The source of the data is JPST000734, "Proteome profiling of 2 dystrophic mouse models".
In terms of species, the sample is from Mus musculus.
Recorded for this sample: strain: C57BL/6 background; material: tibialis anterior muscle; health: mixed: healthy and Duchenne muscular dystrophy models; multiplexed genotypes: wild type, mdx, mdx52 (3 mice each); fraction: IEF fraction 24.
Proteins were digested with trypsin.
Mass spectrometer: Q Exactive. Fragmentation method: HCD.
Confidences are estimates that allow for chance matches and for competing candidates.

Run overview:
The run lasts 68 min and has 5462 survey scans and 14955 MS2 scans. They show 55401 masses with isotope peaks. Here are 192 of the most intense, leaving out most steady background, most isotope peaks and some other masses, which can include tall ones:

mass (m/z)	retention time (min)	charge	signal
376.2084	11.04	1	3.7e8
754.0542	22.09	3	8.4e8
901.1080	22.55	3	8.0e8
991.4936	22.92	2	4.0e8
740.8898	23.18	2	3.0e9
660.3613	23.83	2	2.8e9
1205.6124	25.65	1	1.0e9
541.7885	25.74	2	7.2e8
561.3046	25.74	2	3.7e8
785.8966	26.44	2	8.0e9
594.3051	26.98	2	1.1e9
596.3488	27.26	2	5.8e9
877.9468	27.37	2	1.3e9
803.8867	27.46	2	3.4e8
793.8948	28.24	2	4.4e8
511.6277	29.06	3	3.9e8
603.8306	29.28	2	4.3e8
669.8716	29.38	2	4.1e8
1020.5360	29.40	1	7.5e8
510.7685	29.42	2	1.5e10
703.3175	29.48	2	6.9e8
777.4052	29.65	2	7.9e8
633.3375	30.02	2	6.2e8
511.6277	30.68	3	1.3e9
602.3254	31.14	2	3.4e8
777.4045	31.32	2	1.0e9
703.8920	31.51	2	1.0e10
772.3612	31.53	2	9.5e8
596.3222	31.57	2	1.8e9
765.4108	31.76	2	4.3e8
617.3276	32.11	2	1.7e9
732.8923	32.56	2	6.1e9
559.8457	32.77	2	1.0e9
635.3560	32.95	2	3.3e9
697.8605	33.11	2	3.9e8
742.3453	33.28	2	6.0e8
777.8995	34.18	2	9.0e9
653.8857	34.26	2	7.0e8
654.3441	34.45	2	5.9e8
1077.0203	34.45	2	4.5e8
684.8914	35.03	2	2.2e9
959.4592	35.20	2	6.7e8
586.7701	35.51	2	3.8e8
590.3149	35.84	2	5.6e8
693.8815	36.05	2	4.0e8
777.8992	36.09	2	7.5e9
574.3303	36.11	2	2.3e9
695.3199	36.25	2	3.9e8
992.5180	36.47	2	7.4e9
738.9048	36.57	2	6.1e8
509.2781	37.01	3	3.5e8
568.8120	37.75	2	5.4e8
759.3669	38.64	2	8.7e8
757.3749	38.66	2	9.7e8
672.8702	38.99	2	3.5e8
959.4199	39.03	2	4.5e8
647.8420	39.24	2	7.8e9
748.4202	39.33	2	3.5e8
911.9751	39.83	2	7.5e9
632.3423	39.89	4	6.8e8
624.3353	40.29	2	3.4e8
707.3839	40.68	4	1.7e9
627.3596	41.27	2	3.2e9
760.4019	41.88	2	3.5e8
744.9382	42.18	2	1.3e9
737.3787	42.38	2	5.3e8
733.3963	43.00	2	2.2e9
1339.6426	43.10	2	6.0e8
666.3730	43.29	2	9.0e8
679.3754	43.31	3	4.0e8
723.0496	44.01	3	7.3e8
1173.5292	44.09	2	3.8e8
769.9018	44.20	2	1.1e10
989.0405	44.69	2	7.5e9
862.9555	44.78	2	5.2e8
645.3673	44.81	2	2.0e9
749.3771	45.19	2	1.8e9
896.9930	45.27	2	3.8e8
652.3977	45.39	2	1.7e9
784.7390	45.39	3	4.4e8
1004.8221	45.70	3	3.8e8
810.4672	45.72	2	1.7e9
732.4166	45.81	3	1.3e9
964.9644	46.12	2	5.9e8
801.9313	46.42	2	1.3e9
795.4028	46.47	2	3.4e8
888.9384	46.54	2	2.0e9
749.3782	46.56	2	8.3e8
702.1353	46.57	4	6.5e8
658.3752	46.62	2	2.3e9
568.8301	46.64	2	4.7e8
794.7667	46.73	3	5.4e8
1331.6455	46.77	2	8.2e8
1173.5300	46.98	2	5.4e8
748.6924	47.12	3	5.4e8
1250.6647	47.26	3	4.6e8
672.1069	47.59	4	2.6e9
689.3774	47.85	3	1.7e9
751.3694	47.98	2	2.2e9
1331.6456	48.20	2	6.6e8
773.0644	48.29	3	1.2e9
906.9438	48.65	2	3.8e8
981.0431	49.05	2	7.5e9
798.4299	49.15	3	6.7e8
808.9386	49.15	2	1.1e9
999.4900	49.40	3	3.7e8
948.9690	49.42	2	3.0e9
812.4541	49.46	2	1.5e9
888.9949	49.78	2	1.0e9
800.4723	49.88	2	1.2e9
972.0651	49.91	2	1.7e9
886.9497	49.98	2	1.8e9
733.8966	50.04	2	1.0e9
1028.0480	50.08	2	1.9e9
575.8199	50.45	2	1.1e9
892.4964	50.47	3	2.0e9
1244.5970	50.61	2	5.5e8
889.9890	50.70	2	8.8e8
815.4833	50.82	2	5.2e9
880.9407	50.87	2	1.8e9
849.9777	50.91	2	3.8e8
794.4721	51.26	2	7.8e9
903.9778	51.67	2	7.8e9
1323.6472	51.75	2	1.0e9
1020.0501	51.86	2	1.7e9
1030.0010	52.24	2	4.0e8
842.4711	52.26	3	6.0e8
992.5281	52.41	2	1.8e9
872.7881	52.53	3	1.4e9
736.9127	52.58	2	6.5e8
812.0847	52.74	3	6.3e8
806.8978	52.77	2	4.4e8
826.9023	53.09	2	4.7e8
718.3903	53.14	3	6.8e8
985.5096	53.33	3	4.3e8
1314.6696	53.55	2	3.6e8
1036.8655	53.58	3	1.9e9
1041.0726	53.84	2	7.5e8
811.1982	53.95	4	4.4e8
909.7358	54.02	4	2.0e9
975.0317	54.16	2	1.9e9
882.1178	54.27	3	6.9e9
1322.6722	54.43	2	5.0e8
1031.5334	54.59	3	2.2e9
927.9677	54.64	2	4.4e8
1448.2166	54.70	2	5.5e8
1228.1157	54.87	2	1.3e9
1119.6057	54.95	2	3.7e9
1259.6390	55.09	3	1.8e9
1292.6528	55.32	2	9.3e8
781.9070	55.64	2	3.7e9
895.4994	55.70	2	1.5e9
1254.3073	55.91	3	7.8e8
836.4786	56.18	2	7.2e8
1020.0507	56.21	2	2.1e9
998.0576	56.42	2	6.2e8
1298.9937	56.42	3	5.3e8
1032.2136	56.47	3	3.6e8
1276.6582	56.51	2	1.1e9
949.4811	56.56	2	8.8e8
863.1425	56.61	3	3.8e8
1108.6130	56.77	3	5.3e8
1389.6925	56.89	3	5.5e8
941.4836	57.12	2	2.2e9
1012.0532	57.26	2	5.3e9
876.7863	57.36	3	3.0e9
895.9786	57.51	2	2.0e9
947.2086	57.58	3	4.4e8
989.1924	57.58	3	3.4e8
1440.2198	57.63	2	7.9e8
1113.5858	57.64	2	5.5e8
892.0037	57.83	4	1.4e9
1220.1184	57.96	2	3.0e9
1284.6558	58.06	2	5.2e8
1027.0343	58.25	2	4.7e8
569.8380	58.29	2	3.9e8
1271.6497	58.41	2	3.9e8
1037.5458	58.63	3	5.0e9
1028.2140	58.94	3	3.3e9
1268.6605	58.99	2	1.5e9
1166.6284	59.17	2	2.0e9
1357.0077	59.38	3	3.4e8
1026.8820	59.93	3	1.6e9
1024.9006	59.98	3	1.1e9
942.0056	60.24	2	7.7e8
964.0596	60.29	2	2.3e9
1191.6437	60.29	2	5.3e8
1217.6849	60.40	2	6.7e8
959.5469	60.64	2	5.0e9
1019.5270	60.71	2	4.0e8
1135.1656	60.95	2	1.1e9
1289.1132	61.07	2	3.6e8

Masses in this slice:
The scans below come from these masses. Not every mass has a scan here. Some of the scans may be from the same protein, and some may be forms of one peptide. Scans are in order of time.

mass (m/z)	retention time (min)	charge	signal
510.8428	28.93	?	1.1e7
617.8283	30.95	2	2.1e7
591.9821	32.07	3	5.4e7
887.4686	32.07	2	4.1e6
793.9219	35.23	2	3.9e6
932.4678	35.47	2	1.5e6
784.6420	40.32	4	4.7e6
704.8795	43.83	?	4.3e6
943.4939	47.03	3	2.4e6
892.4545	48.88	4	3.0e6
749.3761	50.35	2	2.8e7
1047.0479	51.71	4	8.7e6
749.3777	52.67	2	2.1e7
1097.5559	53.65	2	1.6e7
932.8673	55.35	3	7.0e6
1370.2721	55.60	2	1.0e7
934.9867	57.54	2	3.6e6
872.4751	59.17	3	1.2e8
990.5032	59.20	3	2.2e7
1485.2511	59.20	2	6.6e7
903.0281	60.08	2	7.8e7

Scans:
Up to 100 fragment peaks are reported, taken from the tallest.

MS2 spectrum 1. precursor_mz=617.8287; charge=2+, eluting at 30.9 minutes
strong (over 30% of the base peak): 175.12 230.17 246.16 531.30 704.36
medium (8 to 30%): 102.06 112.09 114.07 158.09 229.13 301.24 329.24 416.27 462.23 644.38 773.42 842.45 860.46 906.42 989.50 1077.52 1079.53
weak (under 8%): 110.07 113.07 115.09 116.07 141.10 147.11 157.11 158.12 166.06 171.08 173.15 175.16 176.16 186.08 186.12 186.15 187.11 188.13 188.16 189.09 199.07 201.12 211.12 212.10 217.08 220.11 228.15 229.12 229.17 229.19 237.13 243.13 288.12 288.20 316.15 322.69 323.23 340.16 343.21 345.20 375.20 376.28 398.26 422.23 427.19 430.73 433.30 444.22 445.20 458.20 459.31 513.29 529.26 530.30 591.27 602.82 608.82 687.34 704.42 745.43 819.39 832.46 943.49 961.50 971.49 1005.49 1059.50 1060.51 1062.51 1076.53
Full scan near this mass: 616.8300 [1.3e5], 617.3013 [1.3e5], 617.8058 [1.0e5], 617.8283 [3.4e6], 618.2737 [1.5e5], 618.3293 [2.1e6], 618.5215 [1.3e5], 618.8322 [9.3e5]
Peaks accounted for:
* 102.06 = imm(E)
* 112.09 = imm(R-NH3)
* 157.11 = y1-H2O
* 158.09 = y1-NH3
* 175.12 = y1
* 189.09 = ES-CO internal
* 199.07 = ES-H2O internal
* 201.12 = DL-CO internal
* 217.08 = ES internal
* 228.15 = y2-H2O
* 229.12 = DL internal
* 229.13 = y2-NH3
* 230.17 = cleaved tag
* 243.13 = LE internal
* 246.16 = y2
* 288.12 = SEA internal
* 301.24 = a1
* 316.15 = SDL internal
* 329.24 = b1
* 375.20 = y3
* 398.26 = b2-H2O
* 416.27 = b2
* 444.22 = y4-H2O
* 445.20 = y4-NH3
* 462.23 = y4
* 513.29 = b3-H2O
* 531.30 = b3
* 591.27 = y5
* 608.82 = p-H2O++
* 644.38 = b4
* 687.34 = y6-NH3
* 704.36 = y6
* 745.43 = a5
* 773.42 = b5
* 819.39 = y7
* 832.46 = a6
* 842.45 = b6-H2O
* 860.46 = b6
* 906.42 = y8
* 961.50 = a7
* 971.49 = b7-H2O
* 989.50 = b7
Best candidate: (tmt)-VSDLESEAR
Probability correct: 0.99
Protein: Laminin subunit gamma-1 (Lamc1, P02468)

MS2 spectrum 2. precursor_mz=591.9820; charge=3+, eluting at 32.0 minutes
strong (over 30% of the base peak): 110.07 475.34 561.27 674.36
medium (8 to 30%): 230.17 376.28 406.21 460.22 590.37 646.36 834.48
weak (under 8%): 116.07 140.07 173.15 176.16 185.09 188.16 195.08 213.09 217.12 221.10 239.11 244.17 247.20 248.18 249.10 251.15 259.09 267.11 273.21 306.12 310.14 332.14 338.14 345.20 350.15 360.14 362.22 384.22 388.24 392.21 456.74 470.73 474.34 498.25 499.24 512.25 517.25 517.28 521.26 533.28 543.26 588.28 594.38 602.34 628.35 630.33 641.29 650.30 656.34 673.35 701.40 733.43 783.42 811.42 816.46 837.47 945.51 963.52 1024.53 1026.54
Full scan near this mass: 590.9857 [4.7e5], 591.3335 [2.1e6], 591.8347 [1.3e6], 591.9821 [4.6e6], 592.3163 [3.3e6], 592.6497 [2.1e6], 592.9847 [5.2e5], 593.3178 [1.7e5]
Peaks accounted for:
* 110.07 = imm(H)
* 230.17 = cleaved tag
* 239.11 = HE-CO internal
* 249.10 = HE-H2O internal
* 251.15 = LH internal
* 259.09 = E(me)D internal
* 267.11 = HE internal
* 345.20 = b1
* 360.14 = TE(me)D internal
* 376.28 = y1
* 406.21 = b5++
* 460.22 = b2
* 470.73 = b6++
* 475.34 = y2
* 512.25 = b7-H2O++
* 521.26 = b7++
* 533.28 = a3
* 543.26 = b3-H2O
* 561.27 = b3
* 590.37 = y3
* 641.29 = b9-H2O++
* 646.36 = a4
* 650.30 = b9++
* 656.34 = b4-H2O
* 674.36 = b4
* 733.43 = y4
* 783.42 = a5
* 811.42 = b5
* 816.46 = y5-H2O
* 834.48 = y5
* 945.51 = y6-H2O
* 963.52 = y6
Best candidate: (tmt)-DDTLHETE(me)DVK(tmt)
Probability correct: 0.90
Protein: Cytochrome b-c1 complex subunit 7 (Uqcrb, Q9D855)

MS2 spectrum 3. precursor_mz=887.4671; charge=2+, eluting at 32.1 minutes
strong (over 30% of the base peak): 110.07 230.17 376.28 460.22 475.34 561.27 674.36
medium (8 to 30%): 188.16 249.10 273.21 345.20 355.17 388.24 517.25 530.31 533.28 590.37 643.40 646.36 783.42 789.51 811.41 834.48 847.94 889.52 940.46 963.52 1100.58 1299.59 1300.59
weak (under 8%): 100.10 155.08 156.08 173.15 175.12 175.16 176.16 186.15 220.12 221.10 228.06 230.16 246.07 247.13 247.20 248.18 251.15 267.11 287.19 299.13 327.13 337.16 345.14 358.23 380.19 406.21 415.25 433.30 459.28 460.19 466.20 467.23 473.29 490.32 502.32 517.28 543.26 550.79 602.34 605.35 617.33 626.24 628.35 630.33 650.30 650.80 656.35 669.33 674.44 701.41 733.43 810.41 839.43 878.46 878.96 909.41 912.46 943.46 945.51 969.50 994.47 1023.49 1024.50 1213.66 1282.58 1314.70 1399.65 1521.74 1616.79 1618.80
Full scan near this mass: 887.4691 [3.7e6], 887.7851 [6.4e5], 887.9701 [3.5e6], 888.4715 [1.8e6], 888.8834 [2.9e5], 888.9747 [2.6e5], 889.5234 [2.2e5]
The same neutral mass as scan 2, in a different charge state and at about the same time. Shared peaks include scan 2's b5++, b9++, y1, y2, y3, y4, y5 and y6.
Peaks accounted for:
* 110.07 = imm(H)
* 230.17 = cleaved tag
* 249.10 = HE-H2O internal
* 251.15 = LH internal
* 267.11 = HE internal
* 345.20 = b1
* 376.28 = y1
* 380.19 = LHE internal
* 406.21 = b5++
* 460.22 = b2
* 467.23 = DTLH internal
* 475.34 = y2
* 533.28 = a3
* 543.26 = b3-H2O
* 550.79 = y7++
* 561.27 = b3
* 590.37 = y3
* 646.36 = a4
* 650.30 = b9++
* 656.35 = b4-H2O
* 674.36 = b4
* 733.43 = y4
* 783.42 = a5
* 811.41 = b5
* 834.48 = y5
* 878.46 = p-H2O++
* 878.96 = p-H2O++ M+1
* 912.46 = a6
* 940.46 = b6
* 945.51 = y6-H2O
* 963.52 = y6
* 1023.49 = b7-H2O
* 1024.50 = b7-H2O M+1
* 1100.58 = y7
* 1213.66 = y8
* 1299.59 = b9
* 1300.59 = b9 M+1
* 1314.70 = y9
Best candidate: (tmt)-DDTLHETE(me)DVK(tmt)
Probability correct: 0.90
Protein: Cytochrome b-c1 complex subunit 7 (Uqcrb, Q9D855)

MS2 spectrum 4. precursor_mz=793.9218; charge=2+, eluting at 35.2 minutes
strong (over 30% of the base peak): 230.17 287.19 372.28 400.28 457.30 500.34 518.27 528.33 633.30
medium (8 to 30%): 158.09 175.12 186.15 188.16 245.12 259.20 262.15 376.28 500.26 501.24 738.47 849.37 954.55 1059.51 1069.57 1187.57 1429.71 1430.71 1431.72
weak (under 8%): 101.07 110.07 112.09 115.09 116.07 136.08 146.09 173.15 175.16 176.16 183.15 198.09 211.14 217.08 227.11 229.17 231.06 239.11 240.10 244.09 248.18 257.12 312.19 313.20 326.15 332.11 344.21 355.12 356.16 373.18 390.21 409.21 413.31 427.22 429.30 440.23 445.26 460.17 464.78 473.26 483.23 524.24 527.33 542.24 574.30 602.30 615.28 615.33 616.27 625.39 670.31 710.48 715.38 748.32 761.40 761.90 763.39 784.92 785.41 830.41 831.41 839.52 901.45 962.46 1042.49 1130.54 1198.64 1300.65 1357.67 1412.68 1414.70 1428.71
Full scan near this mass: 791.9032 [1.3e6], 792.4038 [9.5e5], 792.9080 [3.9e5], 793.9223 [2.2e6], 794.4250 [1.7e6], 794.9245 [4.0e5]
Peaks accounted for:
* 101.07 = imm(Q)
* 112.09 = imm(R-NH3)
* 158.09 = y1-NH3
* 175.12 = y1
* 183.15 = PL-CO internal
* 211.14 = PL internal
* 217.08 = TD internal
* 230.17 = cleaved tag
* 231.06 = DD internal
* 244.09 = DQ internal
* 245.12 = y2-NH3
* 257.12 = QQ internal
* 259.20 = a1
* 262.15 = y2
* 287.19 = b1
* 312.19 = PLT internal
* 332.11 = TDD internal
* 372.28 = a2
* 373.18 = y3-NH3
* 390.21 = y3
* 400.28 = b2
* 427.22 = PLTD internal
* 429.30 = a3
* 457.30 = b3
* 460.17 = TDDQ internal
* 500.26 = y4-H2O
* 500.34 = a4
* 501.24 = y4-NH3
* 518.27 = y4
* 528.33 = b4
* 542.24 = PLTDD internal
* 615.28 = y5-H2O
* 616.27 = y5-NH3
* 625.39 = b5
* 633.30 = y5
* 670.31 = PLTDDQ internal
* 710.48 = a6
* 738.47 = b6
* 748.32 = y6
* 784.92 = p-H2O++
* 785.41 = p-NH3++
* 839.52 = b7
* 849.37 = y7
* 954.55 = b8
* 962.46 = y8
* 1042.49 = y9-NH3
* 1059.51 = y9
* 1069.57 = b9
* 1130.54 = y10
* 1187.57 = y11
* 1300.65 = y12
Best candidate: (tmt)-GLGAPLTDDQQSR
Probability correct: 0.99
Protein: TRIO and F-actin-binding protein (Triobp, Q99KW3)

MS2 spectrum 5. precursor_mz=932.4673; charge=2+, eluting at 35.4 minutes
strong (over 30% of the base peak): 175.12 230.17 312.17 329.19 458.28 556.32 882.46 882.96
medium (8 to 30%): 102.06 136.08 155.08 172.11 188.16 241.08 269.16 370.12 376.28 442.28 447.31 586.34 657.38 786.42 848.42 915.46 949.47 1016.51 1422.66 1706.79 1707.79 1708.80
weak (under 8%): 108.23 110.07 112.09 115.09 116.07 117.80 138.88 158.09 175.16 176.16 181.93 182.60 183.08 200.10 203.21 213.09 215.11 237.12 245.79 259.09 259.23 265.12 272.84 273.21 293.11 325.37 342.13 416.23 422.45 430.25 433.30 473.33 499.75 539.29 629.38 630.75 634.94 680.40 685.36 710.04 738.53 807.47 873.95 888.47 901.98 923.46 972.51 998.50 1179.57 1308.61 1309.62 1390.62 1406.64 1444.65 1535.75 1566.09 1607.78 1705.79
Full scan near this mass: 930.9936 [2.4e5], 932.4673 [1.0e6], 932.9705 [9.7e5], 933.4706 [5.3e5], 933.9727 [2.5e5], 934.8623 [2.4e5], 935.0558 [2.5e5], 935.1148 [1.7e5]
Peaks accounted for:
* 102.06 = imm(E)
* 112.09 = imm(R-NH3)
* 136.08 = imm(Y)
* 155.08 = PG internal
* 158.09 = y1-NH3
* 172.11 = QA-CO internal
* 175.12 = y1
* 200.10 = QA internal
* 215.11 = y2-NH3
* 230.17 = cleaved tag
* 237.12 = TY-CO internal
* 241.08 = EE-H2O internal
* 259.09 = EE internal
* 265.12 = TY internal
* 293.11 = YE internal
* 312.17 = y3-NH3
* 329.19 = y3
* 442.28 = y4
* 458.28 = b1
* 499.75 = b6-H2O++
* 539.29 = y5-NH3
* 556.32 = y5
* 586.34 = b2
* 629.38 = a3
* 657.38 = b3
* 685.36 = y6
* 786.42 = b4
* 848.42 = y7
* 915.46 = b5
* 923.46 = p-H2O++
* 949.47 = y8
* 998.50 = b6-H2O
* 1016.51 = b6
* 1179.57 = b7
* 1308.61 = b8
* 1309.62 = b8 M+1
* 1406.64 = y12
* 1422.66 = b9
* 1535.75 = b10
Best candidate: (tmt)-K(succ)QAEETYENIPGR
Probability correct: 0.90
Protein: Importin-5 (Ipo5, Q8BKC5)

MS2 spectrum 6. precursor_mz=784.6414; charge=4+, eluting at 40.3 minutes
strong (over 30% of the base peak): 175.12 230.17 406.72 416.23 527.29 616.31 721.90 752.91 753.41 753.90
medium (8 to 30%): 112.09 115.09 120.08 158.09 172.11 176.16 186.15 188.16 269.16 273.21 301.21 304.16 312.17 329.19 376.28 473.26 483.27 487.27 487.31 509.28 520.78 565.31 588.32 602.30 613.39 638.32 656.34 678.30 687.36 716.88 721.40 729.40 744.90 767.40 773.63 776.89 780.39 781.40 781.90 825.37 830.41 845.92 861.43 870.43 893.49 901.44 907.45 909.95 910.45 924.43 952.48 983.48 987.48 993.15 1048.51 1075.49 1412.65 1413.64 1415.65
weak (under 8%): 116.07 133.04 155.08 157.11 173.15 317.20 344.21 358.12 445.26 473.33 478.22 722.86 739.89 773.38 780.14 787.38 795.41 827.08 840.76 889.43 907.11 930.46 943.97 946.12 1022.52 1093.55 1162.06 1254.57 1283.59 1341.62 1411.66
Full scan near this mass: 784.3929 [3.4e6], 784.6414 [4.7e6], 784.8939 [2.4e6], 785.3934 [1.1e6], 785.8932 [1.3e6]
Peaks accounted for:
* 112.09 = imm(R-NH3)
* 120.08 = imm(F)
* 133.04 = imm(C(cam))
* 155.08 = PG internal
* 157.11 = y1-H2O
* 158.09 = y1-NH3
* 175.12 = y1
* 230.17 = cleaved tag
* 273.21 = a1
* 301.21 = b1
* 312.17 = y3-NH3
* 329.19 = y3
* 406.72 = y7++
* 416.23 = b2
* 487.27 = b3
* 487.31 = K(tmt)E internal
* 509.28 = y5-H2O
* 520.78 = y9++
* 527.29 = y5
* 588.32 = a4
* 616.31 = b4
* 638.32 = y6-H2O
* 656.34 = y6
* 687.36 = y15+++
* 716.88 = b9++
* 722.86 = y12++
* 729.40 = b5
* 780.14 = p-NH3++++
* 780.39 = p-NH3++++ M+1
* 781.40 = b10++
* 781.90 = b10++ M+1
* 787.38 = y13++
* 795.41 = y7-NH3
* 827.08 = b17+++
* 845.92 = b11++
* 861.43 = a6
* 889.43 = b6
* 901.44 = b12-NH3++
* 907.11 = y21+++
* 907.45 = y21+++ M+1
* 909.95 = b12++
* 910.45 = b12++ M+1
* 983.48 = b13++
* 987.48 = b22+++
* 1075.49 = b8
* 1162.06 = b16++
Best candidate: (tmt)-ADAELC(cam)ADK(tmt)EEQFELDREPTPGR with an M+1 precursor
Probability correct: 0.90
Protein: General transcription factor 3C polypeptide 1 (Gtf3c1, Q8K284)

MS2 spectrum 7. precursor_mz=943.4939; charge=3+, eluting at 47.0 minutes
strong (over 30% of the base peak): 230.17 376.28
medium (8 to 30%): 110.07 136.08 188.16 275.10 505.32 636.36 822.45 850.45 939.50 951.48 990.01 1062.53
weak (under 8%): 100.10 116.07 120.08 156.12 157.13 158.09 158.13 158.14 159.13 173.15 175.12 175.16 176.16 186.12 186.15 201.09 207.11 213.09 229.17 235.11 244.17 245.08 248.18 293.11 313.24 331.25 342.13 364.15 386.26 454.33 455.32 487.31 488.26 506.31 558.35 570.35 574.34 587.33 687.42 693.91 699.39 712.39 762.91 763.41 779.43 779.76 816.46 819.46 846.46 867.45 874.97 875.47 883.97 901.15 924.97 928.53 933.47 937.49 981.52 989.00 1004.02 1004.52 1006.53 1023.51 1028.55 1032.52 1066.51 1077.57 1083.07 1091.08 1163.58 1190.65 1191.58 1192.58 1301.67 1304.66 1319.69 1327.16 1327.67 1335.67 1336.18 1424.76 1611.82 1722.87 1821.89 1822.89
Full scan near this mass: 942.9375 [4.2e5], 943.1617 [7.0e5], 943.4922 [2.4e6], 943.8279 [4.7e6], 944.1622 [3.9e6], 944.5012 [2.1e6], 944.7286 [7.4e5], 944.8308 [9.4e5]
Peaks accounted for:
* 136.08 = imm(Y)
* 201.09 = AE internal
* 207.11 = YA-CO internal
* 213.09 = PD internal
* 230.17 = cleaved tag
* 235.11 = YA internal
* 245.08 = DE internal
* 275.10 = b2-H2O
* 293.11 = b2
* 342.13 = PDE internal
* 364.15 = b3
* 376.28 = y1
* 455.32 = K(tmt)P internal
* 487.31 = y2-H2O
* 505.32 = y2
* 558.35 = AEK(tmt) internal
* 570.35 = K(tmt)PD internal
* 574.34 = TK(tmt)D internal
* 636.36 = y3
* 687.42 = ITK(tmt)D internal
* 699.39 = EK(tmt)PD internal
* 712.39 = y7++
* 762.91 = y8++
* 763.41 = y8++ M+1
* 819.46 = y9++
* 822.45 = y4
* 850.45 = b5
* 874.97 = y10-H2O++
* 875.47 = y10-H2O++ M+1
* 883.97 = y10++
* 933.47 = y5-H2O
* 937.49 = p-H2O+++
* 939.50 = b12++
* 951.48 = y5
* 990.01 = y12++
* 1004.02 = b13++
* 1004.52 = b13++ M+1
* 1062.53 = b7
* 1066.51 = y6
* 1163.58 = a8
* 1191.58 = b8
* 1192.58 = b8 M+1
* 1304.66 = b9
Best candidate: (ac)-SYAEK(tmt)PDEITK(tmt)DEWMEK(tmt)
Probability correct: 0.99
Protein: Glucose-induced degradation protein 8 homolog (Gid8, Q9D7M1)

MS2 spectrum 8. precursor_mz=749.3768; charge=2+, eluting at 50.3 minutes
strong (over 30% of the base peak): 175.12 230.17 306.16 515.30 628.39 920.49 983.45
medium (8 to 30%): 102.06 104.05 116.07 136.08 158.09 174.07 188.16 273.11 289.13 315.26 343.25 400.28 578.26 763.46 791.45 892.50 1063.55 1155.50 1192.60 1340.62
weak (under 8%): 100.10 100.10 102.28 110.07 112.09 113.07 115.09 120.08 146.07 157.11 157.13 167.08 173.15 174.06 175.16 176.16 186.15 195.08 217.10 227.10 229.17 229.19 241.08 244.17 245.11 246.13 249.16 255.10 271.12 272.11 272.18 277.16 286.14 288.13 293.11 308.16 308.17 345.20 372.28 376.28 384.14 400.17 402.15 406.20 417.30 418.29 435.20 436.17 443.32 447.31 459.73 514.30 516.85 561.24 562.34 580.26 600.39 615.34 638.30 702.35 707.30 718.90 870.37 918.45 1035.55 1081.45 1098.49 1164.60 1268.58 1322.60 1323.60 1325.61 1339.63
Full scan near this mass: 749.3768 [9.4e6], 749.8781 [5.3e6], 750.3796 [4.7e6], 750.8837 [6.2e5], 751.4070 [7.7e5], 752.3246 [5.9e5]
Peaks accounted for:
* 102.06 = imm(E)
* 104.05 = imm(M)
* 112.09 = imm(R-NH3)
* 136.08 = imm(Y)
* 157.11 = y1-H2O
* 158.09 = y1-NH3
* 175.12 = y1
* 230.17 = cleaved tag
* 245.11 = EE(me)-CO internal
* 249.16 = LY-CO internal
* 255.10 = EE(me)-H2O internal
* 273.11 = EE(me) internal
* 277.16 = LY internal
* 286.14 = GDL internal
* 289.13 = y2-NH3
* 293.11 = YE internal
* 306.16 = y2
* 315.26 = a1
* 343.25 = b1
* 372.28 = a2
* 384.14 = EE(me)E-H2O internal
* 400.28 = b2
* 402.15 = EE(me)E internal
* 406.20 = LYE internal
* 435.20 = y3
* 436.17 = YEE(me) internal
* 515.30 = b3
* 561.24 = y4-NH3
* 578.26 = y4
* 600.39 = a4
* 628.39 = b4
* 707.30 = y5
* 763.46 = a5
* 791.45 = b5
* 870.37 = y6
* 892.50 = a6
* 920.49 = b6
* 983.45 = y7
* 1035.55 = a7
* 1063.55 = b7
* 1081.45 = y8-NH3
* 1098.49 = y8
* 1155.50 = y9
* 1164.60 = a8
* 1192.60 = b8
Best candidate: (tmt)-LGDLYEE(me)EMR
Probability correct: 0.90
Protein: Vimentin (Vim, P20152)

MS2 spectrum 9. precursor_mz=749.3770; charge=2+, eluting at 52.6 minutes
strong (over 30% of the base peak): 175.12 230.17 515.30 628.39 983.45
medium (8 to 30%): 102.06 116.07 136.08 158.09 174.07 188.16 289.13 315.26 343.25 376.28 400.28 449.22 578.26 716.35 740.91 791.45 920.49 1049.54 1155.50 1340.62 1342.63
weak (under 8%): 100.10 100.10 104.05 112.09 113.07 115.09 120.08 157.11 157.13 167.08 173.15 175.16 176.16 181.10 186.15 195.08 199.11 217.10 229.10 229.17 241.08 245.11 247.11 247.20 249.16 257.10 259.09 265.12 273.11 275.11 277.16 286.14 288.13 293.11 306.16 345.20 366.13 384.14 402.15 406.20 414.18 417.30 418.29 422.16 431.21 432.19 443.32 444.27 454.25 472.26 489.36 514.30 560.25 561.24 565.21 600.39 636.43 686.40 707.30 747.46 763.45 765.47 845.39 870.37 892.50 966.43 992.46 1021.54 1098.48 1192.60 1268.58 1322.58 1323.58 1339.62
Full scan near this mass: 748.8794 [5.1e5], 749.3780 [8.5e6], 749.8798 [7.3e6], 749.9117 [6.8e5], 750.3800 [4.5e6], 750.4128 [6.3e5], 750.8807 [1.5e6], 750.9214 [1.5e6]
Same precursor as scan 8, but 2 min later. A modification may sit on another residue here, which would move the fragments between the two sites. The peaks in common include that scan's y1, y2, y4, y5, y6, y7, y8 and y9.
Peaks accounted for:
* 102.06 = imm(E)
* 104.05 = imm(M)
* 112.09 = imm(R-NH3)
* 136.08 = imm(Y)
* 157.11 = y1-H2O
* 158.09 = y1-NH3
* 175.12 = y1
* 230.17 = cleaved tag
* 241.08 = EE-H2O internal
* 245.11 = EE(me)-CO internal
* 247.11 = E(me)M-CO internal
* 249.16 = LY-CO internal
* 257.10 = E(me)M-H2O internal
* 259.09 = EE internal
* 265.12 = YE-CO internal
* 273.11 = EE(me) internal
* 275.11 = E(me)M internal
* 277.16 = LY internal
* 286.14 = GDL internal
* 289.13 = y2-NH3
* 293.11 = YE internal
* 306.16 = y2
* 315.26 = a1
* 343.25 = b1
* 384.14 = EEE(me)-H2O internal
* 400.28 = b2
* 402.15 = EEE(me) internal
* 406.20 = LYE internal
* 422.16 = YEE internal
* 431.21 = y3-H2O
* 432.19 = y3-NH3
* 449.22 = y3
* 515.30 = b3
* 560.25 = y4-H2O
* 561.24 = y4-NH3
* 565.21 = YEEE(me) internal
* 578.26 = y4
* 600.39 = a4
* 628.39 = b4
* 707.30 = y5
* 763.45 = a5
* 791.45 = b5
* 870.37 = y6
* 892.50 = a6
* 920.49 = b6
* 966.43 = y7-NH3
* 983.45 = y7
* 1021.54 = a7
* 1049.54 = b7
* 1098.48 = y8
* 1155.50 = y9
* 1192.60 = b8
Best candidate: (tmt)-LGDLYEEE(me)MR
Probability correct: 0.90
Protein: Vimentin (Vim, P20152)

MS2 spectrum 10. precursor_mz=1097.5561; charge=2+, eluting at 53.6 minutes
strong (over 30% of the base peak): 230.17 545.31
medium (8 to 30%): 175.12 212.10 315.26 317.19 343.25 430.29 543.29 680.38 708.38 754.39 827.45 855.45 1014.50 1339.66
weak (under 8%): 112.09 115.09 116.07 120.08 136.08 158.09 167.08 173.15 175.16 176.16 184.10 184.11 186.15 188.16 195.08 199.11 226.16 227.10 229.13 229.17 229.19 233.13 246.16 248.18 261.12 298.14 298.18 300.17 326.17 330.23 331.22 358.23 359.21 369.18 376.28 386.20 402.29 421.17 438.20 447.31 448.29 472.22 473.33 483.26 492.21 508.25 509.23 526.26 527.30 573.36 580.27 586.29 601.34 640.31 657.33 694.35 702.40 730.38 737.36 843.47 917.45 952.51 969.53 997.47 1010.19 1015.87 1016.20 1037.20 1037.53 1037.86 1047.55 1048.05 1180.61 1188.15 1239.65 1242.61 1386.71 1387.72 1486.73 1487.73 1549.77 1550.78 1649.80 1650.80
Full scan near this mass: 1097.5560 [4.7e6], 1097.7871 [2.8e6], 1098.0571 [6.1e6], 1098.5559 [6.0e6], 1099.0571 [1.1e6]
Peaks accounted for:
* 112.09 = imm(R-NH3)
* 120.08 = imm(F)
* 136.08 = imm(Y)
* 158.09 = y1-NH3
* 175.12 = y1
* 184.11 = PN-CO internal
* 199.11 = PE-CO internal
* 212.10 = PN internal
* 227.10 = PE internal
* 229.13 = y2-NH3
* 230.17 = cleaved tag
* 233.13 = PY-CO internal
* 246.16 = y2
* 261.12 = PY internal
* 298.14 = PEA internal
* 298.18 = PK(succ)-CO internal
* 300.17 = y3-NH3
* 315.26 = a1
* 317.19 = y3
* 326.17 = PK(succ) internal
* 343.25 = b1
* 369.18 = PEAA internal
* 402.29 = a2
* 430.29 = b2
* 438.20 = PNPE internal
* 472.22 = PYPN internal
* 509.23 = PNPEA internal
* 526.26 = y5-NH3
* 527.30 = b3-H2O
* 543.29 = y5
* 545.31 = b3
* 580.27 = PNPEAA internal
* 586.29 = PK(succ)PY internal
* 640.31 = y6-NH3
* 657.33 = y6
* 680.38 = a4
* 708.38 = b4
* 737.36 = y7-NH3
* 754.39 = y7
* 827.45 = a5
* 855.45 = b5
* 917.45 = y8
* 952.51 = b6
* 997.47 = y9-NH3
* 1014.50 = y9
* 1180.61 = b7
* 1242.61 = y10
* 1339.66 = y11
* 1486.73 = y12
* 1487.73 = y12 M+1
* 1649.80 = y13
* 1650.80 = y13 M+1
Best candidate: (tmt)-LSDYFPK(succ)PYPNPEAAR
Probability correct: 0.90
Protein: Cytochrome c1, heme protein, mitochondrial (Cyc1, Q9D0M3)

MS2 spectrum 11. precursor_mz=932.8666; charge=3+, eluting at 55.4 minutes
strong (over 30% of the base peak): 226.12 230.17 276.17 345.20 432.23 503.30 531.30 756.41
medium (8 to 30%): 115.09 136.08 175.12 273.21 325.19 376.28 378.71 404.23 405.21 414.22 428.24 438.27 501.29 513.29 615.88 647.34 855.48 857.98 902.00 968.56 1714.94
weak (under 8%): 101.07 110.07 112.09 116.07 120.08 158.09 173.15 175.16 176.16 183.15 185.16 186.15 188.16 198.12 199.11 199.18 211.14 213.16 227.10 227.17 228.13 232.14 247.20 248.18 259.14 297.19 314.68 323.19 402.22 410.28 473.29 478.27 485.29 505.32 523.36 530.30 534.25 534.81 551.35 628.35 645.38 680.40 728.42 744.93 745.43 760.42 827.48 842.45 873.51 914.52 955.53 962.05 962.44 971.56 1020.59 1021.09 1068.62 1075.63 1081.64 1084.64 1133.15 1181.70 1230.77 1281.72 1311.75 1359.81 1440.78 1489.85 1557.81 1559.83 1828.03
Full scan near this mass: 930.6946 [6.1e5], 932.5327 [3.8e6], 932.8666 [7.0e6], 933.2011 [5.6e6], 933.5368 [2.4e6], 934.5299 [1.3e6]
Peaks accounted for:
* 101.07 = imm(Q)
* 112.09 = imm(R-NH3)
* 158.09 = y1-NH3
* 175.12 = y1
* 183.15 = LP-CO internal
* 185.16 = VL-CO internal
* 198.12 = PQ-CO internal
* 199.11 = PE-CO internal
* 199.18 = LL-CO internal
* 211.14 = LP internal
* 213.16 = VL internal
* 226.12 = PQ internal
* 227.10 = PE internal
* 227.17 = LL internal
* 228.13 = QV internal
* 230.17 = cleaved tag
* 259.14 = y2-NH3
* 276.17 = y2
* 325.19 = VPQ internal
* 345.20 = b1
* 404.23 = a2
* 405.21 = y3
* 414.22 = b2-H2O
* 432.23 = b2
* 438.27 = PQVL internal
* 503.30 = a3
* 513.29 = b3-H2O
* 531.30 = b3
* 534.25 = y4
* 551.35 = PQVLL internal
* 615.88 = y8++
* 628.35 = b4
* 647.34 = y5
* 680.40 = y9++
* 728.42 = a5
* 744.93 = y10++
* 745.43 = y10++ M+1
* 756.41 = b5
* 760.42 = y6
* 827.48 = a6
* 842.45 = PEEEK(tmt) internal
* 855.48 = b6
* 857.98 = y12++
* 873.51 = y7
* 914.52 = y13++
* 955.53 = PEEEK(tmt)L internal
* 962.05 = b13++
* 968.56 = b7
* 1020.59 = y15++
* 1021.09 = y15++ M+1
* 1081.64 = b8
* 1133.15 = y17++
* 1230.77 = y8
* 1359.81 = y9
* 1714.94 = y12
* 1828.03 = y13
Best candidate: (tmt)-DSVPQVLLPEEEK(tmt)LIIEETR with an M+1 precursor
Probability correct: 0.99
Protein: Rho guanine nucleotide exchange factor 6 (Arhgef6, Q8K4I3)

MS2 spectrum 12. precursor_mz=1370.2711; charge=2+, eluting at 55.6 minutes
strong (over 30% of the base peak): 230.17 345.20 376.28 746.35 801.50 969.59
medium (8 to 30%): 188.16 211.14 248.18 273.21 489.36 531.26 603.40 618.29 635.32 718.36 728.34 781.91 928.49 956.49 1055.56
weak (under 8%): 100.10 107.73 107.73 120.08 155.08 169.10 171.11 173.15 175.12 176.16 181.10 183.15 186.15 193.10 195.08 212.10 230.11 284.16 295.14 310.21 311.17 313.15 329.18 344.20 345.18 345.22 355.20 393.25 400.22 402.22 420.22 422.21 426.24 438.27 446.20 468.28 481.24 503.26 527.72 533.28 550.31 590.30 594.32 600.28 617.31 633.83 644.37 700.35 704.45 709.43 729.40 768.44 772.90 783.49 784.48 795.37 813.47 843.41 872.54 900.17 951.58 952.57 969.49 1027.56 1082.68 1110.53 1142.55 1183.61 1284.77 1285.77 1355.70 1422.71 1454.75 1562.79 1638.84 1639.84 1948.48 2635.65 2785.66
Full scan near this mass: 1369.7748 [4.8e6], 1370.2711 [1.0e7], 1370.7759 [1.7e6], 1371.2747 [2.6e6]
Peaks accounted for:
* 169.10 = PA internal
* 171.11 = AV internal
* 183.15 = PL-CO internal
* 211.14 = PL internal
* 212.10 = QT-H2O internal
* 230.11 = QT internal
* 230.17 = cleaved tag
* 295.14 = SQP-H2O internal
* 310.21 = PLV internal
* 311.17 = VQT-H2O internal
* 313.15 = SQP internal
* 329.18 = VQT internal
* 345.20 = b1
* 376.28 = y1
* 400.22 = VQTA internal
* 402.22 = b2
* 426.24 = SQPL internal
* 438.27 = QPLV internal
* 481.24 = PAPTN internal
* 489.36 = y2
* 503.26 = a3
* 531.26 = b3
* 590.30 = a4
* 594.32 = PAPTNL internal
* 600.28 = b4-H2O
* 603.40 = y3
* 618.29 = b4
* 704.45 = y4
* 718.36 = a5
* 728.34 = b5-H2O
* 746.35 = b5
* 783.49 = y5-H2O
* 784.48 = y5-NH3
* 801.50 = y5
* 843.41 = b6
* 872.54 = y6
* 928.49 = a7
* 951.58 = y7-H2O
* 952.57 = y7-NH3
* 956.49 = b7
* 969.59 = y7
* 1027.56 = a8
* 1055.56 = b8
* 1082.68 = y8
* 1183.61 = b9
* 1284.77 = y10
* 1285.77 = y10 M+1
* 1355.70 = b11
* 1639.84 = b14-NH3
Best candidate: (tmt)-N(deam)GESQPLVQTAVTTIPAPTNLK(tmt) with an M+1 precursor
Probability correct: 0.90
Protein: a variant or close relative of Fibronectin (Fn1, P11276)

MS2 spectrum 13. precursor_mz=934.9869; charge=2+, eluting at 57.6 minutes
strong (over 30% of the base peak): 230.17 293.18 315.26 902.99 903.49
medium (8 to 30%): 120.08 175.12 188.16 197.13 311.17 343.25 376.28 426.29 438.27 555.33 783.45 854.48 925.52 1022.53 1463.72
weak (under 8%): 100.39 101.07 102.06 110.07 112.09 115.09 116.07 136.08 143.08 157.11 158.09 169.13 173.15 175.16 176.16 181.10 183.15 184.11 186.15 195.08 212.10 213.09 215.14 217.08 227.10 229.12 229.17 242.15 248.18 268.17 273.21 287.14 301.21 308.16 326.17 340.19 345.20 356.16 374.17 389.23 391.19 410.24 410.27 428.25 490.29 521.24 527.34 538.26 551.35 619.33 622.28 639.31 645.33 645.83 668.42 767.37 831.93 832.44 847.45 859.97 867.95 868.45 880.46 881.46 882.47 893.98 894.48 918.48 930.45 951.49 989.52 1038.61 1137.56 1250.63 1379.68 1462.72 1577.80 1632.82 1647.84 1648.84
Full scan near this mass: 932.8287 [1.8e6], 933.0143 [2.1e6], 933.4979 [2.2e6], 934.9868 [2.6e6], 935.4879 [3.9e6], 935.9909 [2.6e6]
Peaks accounted for:
* 101.07 = imm(Q)
* 102.06 = imm(E)
* 112.09 = imm(R-NH3)
* 120.08 = imm(F)
* 157.11 = y1-H2O
* 158.09 = y1-NH3
* 175.12 = y1
* 230.17 = cleaved tag
* 287.14 = y2-NH3
* 315.26 = a1
* 343.25 = b1
* 374.17 = y3-NH3
* 391.19 = y3
* 426.29 = b2-CH4SO
* 490.29 = b2
* 521.24 = y4-NH3
* 538.26 = y4
* 555.33 = b3-CH4SO
* 619.33 = b3
* 622.28 = y5-NH3
* 639.31 = y5
* 668.42 = b4-CH4SO
* 767.37 = y6
* 783.45 = b5-CH4SO
* 847.45 = b5
* 854.48 = b6-CH4SO
* 880.46 = y7
* 902.99 = p-CH4SO++
* 903.49 = p-CH4SO++ M+1
* 918.48 = b6
* 925.52 = b7-CH4SO
* 951.49 = y8
* 989.52 = b7
* 1022.53 = y9
* 1038.61 = b8-CH4SO
* 1137.56 = y10
* 1250.63 = y11
* 1379.68 = y12
* 1462.72 = y13-CH4SO
* 1463.72 = y13-CH4SO M+1
Best candidate: (tmt)-LM(ox)ELDAAIQTFSER
Probability correct: 0.99
Protein: Nesprin-1 (Syne1, Q6ZWR6)

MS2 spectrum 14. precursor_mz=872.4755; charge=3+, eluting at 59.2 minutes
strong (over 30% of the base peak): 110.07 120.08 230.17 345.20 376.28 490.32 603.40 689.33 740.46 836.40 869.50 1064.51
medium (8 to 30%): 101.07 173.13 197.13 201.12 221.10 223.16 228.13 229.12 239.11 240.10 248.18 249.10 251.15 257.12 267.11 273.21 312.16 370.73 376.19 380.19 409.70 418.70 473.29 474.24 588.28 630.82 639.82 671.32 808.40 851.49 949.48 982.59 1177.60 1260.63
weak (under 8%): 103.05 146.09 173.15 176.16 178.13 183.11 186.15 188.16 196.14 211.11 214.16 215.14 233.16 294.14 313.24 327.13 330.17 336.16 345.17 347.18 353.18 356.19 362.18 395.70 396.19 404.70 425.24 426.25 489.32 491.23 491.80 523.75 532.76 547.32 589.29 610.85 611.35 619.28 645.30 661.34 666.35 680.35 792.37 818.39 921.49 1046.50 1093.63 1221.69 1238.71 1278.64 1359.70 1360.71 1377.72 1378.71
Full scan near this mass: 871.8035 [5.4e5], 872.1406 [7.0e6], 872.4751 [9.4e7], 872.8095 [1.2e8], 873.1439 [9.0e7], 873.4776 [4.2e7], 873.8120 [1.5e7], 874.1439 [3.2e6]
Peaks accounted for:
* 101.07 = imm(Q)
* 110.07 = imm(H)
* 120.08 = imm(F)
* 173.13 = TV-CO internal
* 183.11 = TV-H2O internal
* 197.13 = LT-H2O internal
* 201.12 = TV internal
* 215.14 = LT internal
* 223.16 = HL-CO internal
* 228.13 = VQ internal
* 229.12 = LD internal
* 230.17 = cleaved tag
* 239.11 = EH-CO internal
* 249.10 = EH-H2O internal
* 251.15 = HL internal
* 257.12 = QQ internal
* 267.11 = EH internal
* 312.16 = DLT-H2O internal
* 330.17 = DLT internal
* 345.20 = b1
* 356.19 = VQQ internal
* 362.18 = IEH-H2O internal
* 370.73 = y4++
* 376.19 = FLD internal
* 376.28 = y1
* 380.19 = IEH internal
* 426.25 = y5-H2O++
* 473.29 = y2-NH3
* 474.24 = b2
* 490.32 = y2
* 491.80 = y6++
* 547.32 = y7-NH3++
* 588.28 = b3
* 603.40 = y3
* 610.85 = y8-H2O++
* 611.35 = y8-NH3++
* 661.34 = a4
* 671.32 = b4-H2O
* 689.33 = b4
* 740.46 = y4
* 808.40 = a5
* 818.39 = b5-H2O
* 836.40 = b5
* 851.49 = y5-H2O
* 869.50 = y5
* 921.49 = a6
* 949.48 = b6
* 982.59 = y6
* 1046.50 = b7-H2O
* 1064.51 = b7
* 1093.63 = y7-NH3
* 1177.60 = b8
* 1221.69 = y8-NH3
* 1238.71 = y8
* 1260.63 = b9-H2O
* 1278.64 = b9
* 1359.70 = b10-H2O
* 1360.71 = b10-H2O M+1
* 1377.72 = b10
* 1378.71 = b10 M+1
Best candidate: (tmt)-N(deam)ENTFLDLTVQQIEHLNK(tmt)
Probability correct: 0.99
Protein: UTP--glucose-1-phosphate uridylyltransferase (Ugp2, Q91ZJ5)

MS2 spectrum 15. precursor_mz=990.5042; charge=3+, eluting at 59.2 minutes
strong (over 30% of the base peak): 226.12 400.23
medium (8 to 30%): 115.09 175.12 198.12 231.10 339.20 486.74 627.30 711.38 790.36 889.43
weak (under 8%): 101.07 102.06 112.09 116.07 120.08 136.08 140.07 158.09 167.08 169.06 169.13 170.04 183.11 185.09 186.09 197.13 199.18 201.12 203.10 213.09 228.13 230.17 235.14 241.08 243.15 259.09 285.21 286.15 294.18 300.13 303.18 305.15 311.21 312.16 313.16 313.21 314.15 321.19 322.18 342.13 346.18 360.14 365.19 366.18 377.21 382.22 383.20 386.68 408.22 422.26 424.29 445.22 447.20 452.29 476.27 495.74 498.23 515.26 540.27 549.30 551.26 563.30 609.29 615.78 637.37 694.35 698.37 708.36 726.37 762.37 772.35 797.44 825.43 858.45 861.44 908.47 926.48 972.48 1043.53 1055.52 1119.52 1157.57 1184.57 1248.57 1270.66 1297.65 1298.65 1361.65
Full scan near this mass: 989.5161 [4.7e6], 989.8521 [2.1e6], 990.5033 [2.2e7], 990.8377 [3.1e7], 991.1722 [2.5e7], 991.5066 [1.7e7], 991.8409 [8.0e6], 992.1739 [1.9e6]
Peaks accounted for:
* 101.07 = imm(Q)
* 102.06 = imm(E)
* 112.09 = imm(R-NH3)
* 120.08 = imm(F)
* 136.08 = imm(Y)
* 158.09 = y1-NH3
* 169.13 = PV-CO internal
* 175.12 = y1
* 183.11 = VT-H2O internal
* 185.09 = DP-CO internal
* 186.09 = NA internal
* 197.13 = PV internal
* 198.12 = PQ-CO internal
* 201.12 = VT internal
* 203.10 = TE-CO internal
* 213.09 = DP internal
* 226.12 = PQ internal
* 228.13 = IN internal
* 230.17 = cleaved tag
* 231.10 = TE internal
* 241.08 = EE-H2O internal
* 259.09 = EE internal
* 286.15 = y2-NH3
* 300.13 = NAN internal
* 303.18 = y2
* 312.16 = PVD internal
* 339.20 = LPQ internal
* 342.13 = TEE-H2O internal
* 360.14 = TEE internal
* 377.21 = b1
* 382.22 = y3-H2O
* 383.20 = y3-NH3
* 400.23 = y3
* 447.20 = NANF internal
* 452.29 = LPQL internal
* 476.27 = b2-CH4SO
* 498.23 = y4-NH3
* 515.26 = y4
* 540.27 = b2
* 563.30 = b3-CH4SO
* 609.29 = b3-H2O
* 627.30 = b3
* 637.37 = PQLINA internal
* 694.35 = y6-NH3
* 711.38 = y6
* 726.37 = b4-CH4SO
* 762.37 = a4
* 772.35 = b4-H2O
* 790.36 = b4
* 825.43 = b5-CH4SO
* 858.45 = y7
* 861.44 = a5
* 889.43 = b5
* 926.48 = b6-CH4SO
* 1043.53 = y9
* 1055.52 = b7-CH4SO
* 1119.52 = b7
* 1157.57 = y10
* 1184.57 = b8-CH4SO
* 1248.57 = b8
* 1270.66 = y11
* 1297.65 = b9-CH4SO
* 1298.65 = b9-CH4SO M+1
* 1361.65 = b9
Best candidate: (tmt)-M(ox)YSYVTEELPQLINANFPVDPQR
Probability correct: 0.99
Protein: S-formylglutathione hydrolase (Esd, Q9R0P3)

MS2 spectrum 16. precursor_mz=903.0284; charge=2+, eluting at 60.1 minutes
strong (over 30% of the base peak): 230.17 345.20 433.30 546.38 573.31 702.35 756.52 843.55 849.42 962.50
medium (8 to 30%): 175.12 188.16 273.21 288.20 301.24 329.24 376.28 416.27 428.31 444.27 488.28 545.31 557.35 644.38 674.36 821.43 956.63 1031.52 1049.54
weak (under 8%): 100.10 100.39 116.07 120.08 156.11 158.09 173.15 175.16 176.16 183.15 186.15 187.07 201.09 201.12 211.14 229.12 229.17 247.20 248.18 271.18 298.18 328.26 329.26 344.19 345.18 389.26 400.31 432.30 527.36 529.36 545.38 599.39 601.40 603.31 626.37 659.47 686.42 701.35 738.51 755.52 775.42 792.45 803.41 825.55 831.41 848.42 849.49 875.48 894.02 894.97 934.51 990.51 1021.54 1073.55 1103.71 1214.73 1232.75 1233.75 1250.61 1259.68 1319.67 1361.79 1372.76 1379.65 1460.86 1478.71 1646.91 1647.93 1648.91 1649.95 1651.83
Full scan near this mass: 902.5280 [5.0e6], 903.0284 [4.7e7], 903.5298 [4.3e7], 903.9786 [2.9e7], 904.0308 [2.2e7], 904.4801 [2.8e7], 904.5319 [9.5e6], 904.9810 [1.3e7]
Peaks accounted for:
* 120.08 = imm(F)
* 183.15 = PL-CO internal
* 201.12 = LS internal
* 211.14 = PL internal
* 229.12 = VE internal
* 230.17 = cleaved tag
* 298.18 = LSP internal
* 345.20 = b1
* 376.28 = y1
* 416.27 = a2
* 433.30 = y2
* 444.27 = b2
* 529.36 = y3-NH3
* 545.31 = a3
* 546.38 = y3
* 573.31 = b3
* 659.47 = y4
* 674.36 = a4
* 702.35 = b4
* 756.52 = y5
* 821.43 = a5
* 825.55 = y6-H2O
* 831.41 = b5-H2O
* 843.55 = y6
* 849.42 = b5
* 894.02 = p-H2O++
* 934.51 = a6
* 956.63 = y7
* 962.50 = b6
* 1021.54 = a7
* 1031.52 = b7-H2O
* 1049.54 = b7
* 1103.71 = y8
* 1214.73 = y9-H2O
* 1232.75 = y9
* 1233.75 = y9 M+1
* 1259.68 = b9
* 1361.79 = y10
* 1372.76 = b10
* 1460.86 = y11
Best candidate: (tmt)-DVEEFLSPLLGK(tmt)
Probability correct: 0.99
Protein: Large ribosomal subunit protein mL49 (Mrpl49, Q9CQ40)
Looks chimeric with: (tmt)-VVESMQSTLDAEIR (2+, m/z 903.98): y1 175.12, y2 288.20, b2 428.31, y4 488.28, b3 557.35, y5 603.31, b4 644.38, b5 775.42, b7 990.51, y11 1250.61, b10 1319.67, y12 1379.65, y13 1478.71

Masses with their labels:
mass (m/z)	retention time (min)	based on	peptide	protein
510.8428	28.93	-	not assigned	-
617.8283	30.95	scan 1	(tmt)-VSDLESEAR	Lamc1
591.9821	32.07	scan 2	(tmt)-DDTLHETE(me)DVK(tmt)	Uqcrb
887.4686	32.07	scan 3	(tmt)-DDTLHETE(me)DVK(tmt)	Uqcrb
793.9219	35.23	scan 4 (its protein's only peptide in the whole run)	(tmt)-GLGAPLTDDQQSR	Triobp (rests on one peptide)
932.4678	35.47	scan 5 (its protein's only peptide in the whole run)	(tmt)-K(succ)QAEETYENIPGR	Ipo5 (rests on one peptide)
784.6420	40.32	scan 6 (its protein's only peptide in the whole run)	(tmt)-ADAELC(cam)ADK(tmt)EEQFELDREPTPGR with an M+1 precursor	Gtf3c1 (rests on one peptide)
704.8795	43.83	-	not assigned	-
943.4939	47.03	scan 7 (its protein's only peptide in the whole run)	(ac)-SYAEK(tmt)PDEITK(tmt)DEWMEK(tmt)	Gid8 (rests on one peptide)
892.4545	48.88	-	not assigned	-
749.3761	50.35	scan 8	(tmt)-LGDLYEE(me)EMR	Vim
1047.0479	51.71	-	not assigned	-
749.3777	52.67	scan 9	(tmt)-LGDLYEEE(me)MR	Vim
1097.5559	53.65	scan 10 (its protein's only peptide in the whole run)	(tmt)-LSDYFPK(succ)PYPNPEAAR	Cyc1 (rests on one peptide)
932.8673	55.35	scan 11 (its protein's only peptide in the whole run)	(tmt)-DSVPQVLLPEEEK(tmt)LIIEETR with an M+1 precursor	Arhgef6 (rests on one peptide)
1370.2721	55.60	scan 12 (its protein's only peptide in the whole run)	(tmt)-N(deam)GESQPLVQTAVTTIPAPTNLK(tmt) with an M+1 precursor	a variant or close relative of Fn1 (rests on one peptide)
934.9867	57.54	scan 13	(tmt)-LM(ox)ELDAAIQTFSER	Syne1
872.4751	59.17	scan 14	(tmt)-N(deam)ENTFLDLTVQQIEHLNK(tmt)	Ugp2
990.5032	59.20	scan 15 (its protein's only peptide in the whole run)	(tmt)-M(ox)YSYVTEELPQLINANFPVDPQR	Esd (rests on one peptide)
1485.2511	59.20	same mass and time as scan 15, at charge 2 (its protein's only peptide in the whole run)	(tmt)-M(ox)YSYVTEELPQLINANFPVDPQR	Esd (rests on one peptide)
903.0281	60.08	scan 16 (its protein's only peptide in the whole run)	(tmt)-DVEEFLSPLLGK(tmt)	Mrpl49 (rests on one peptide)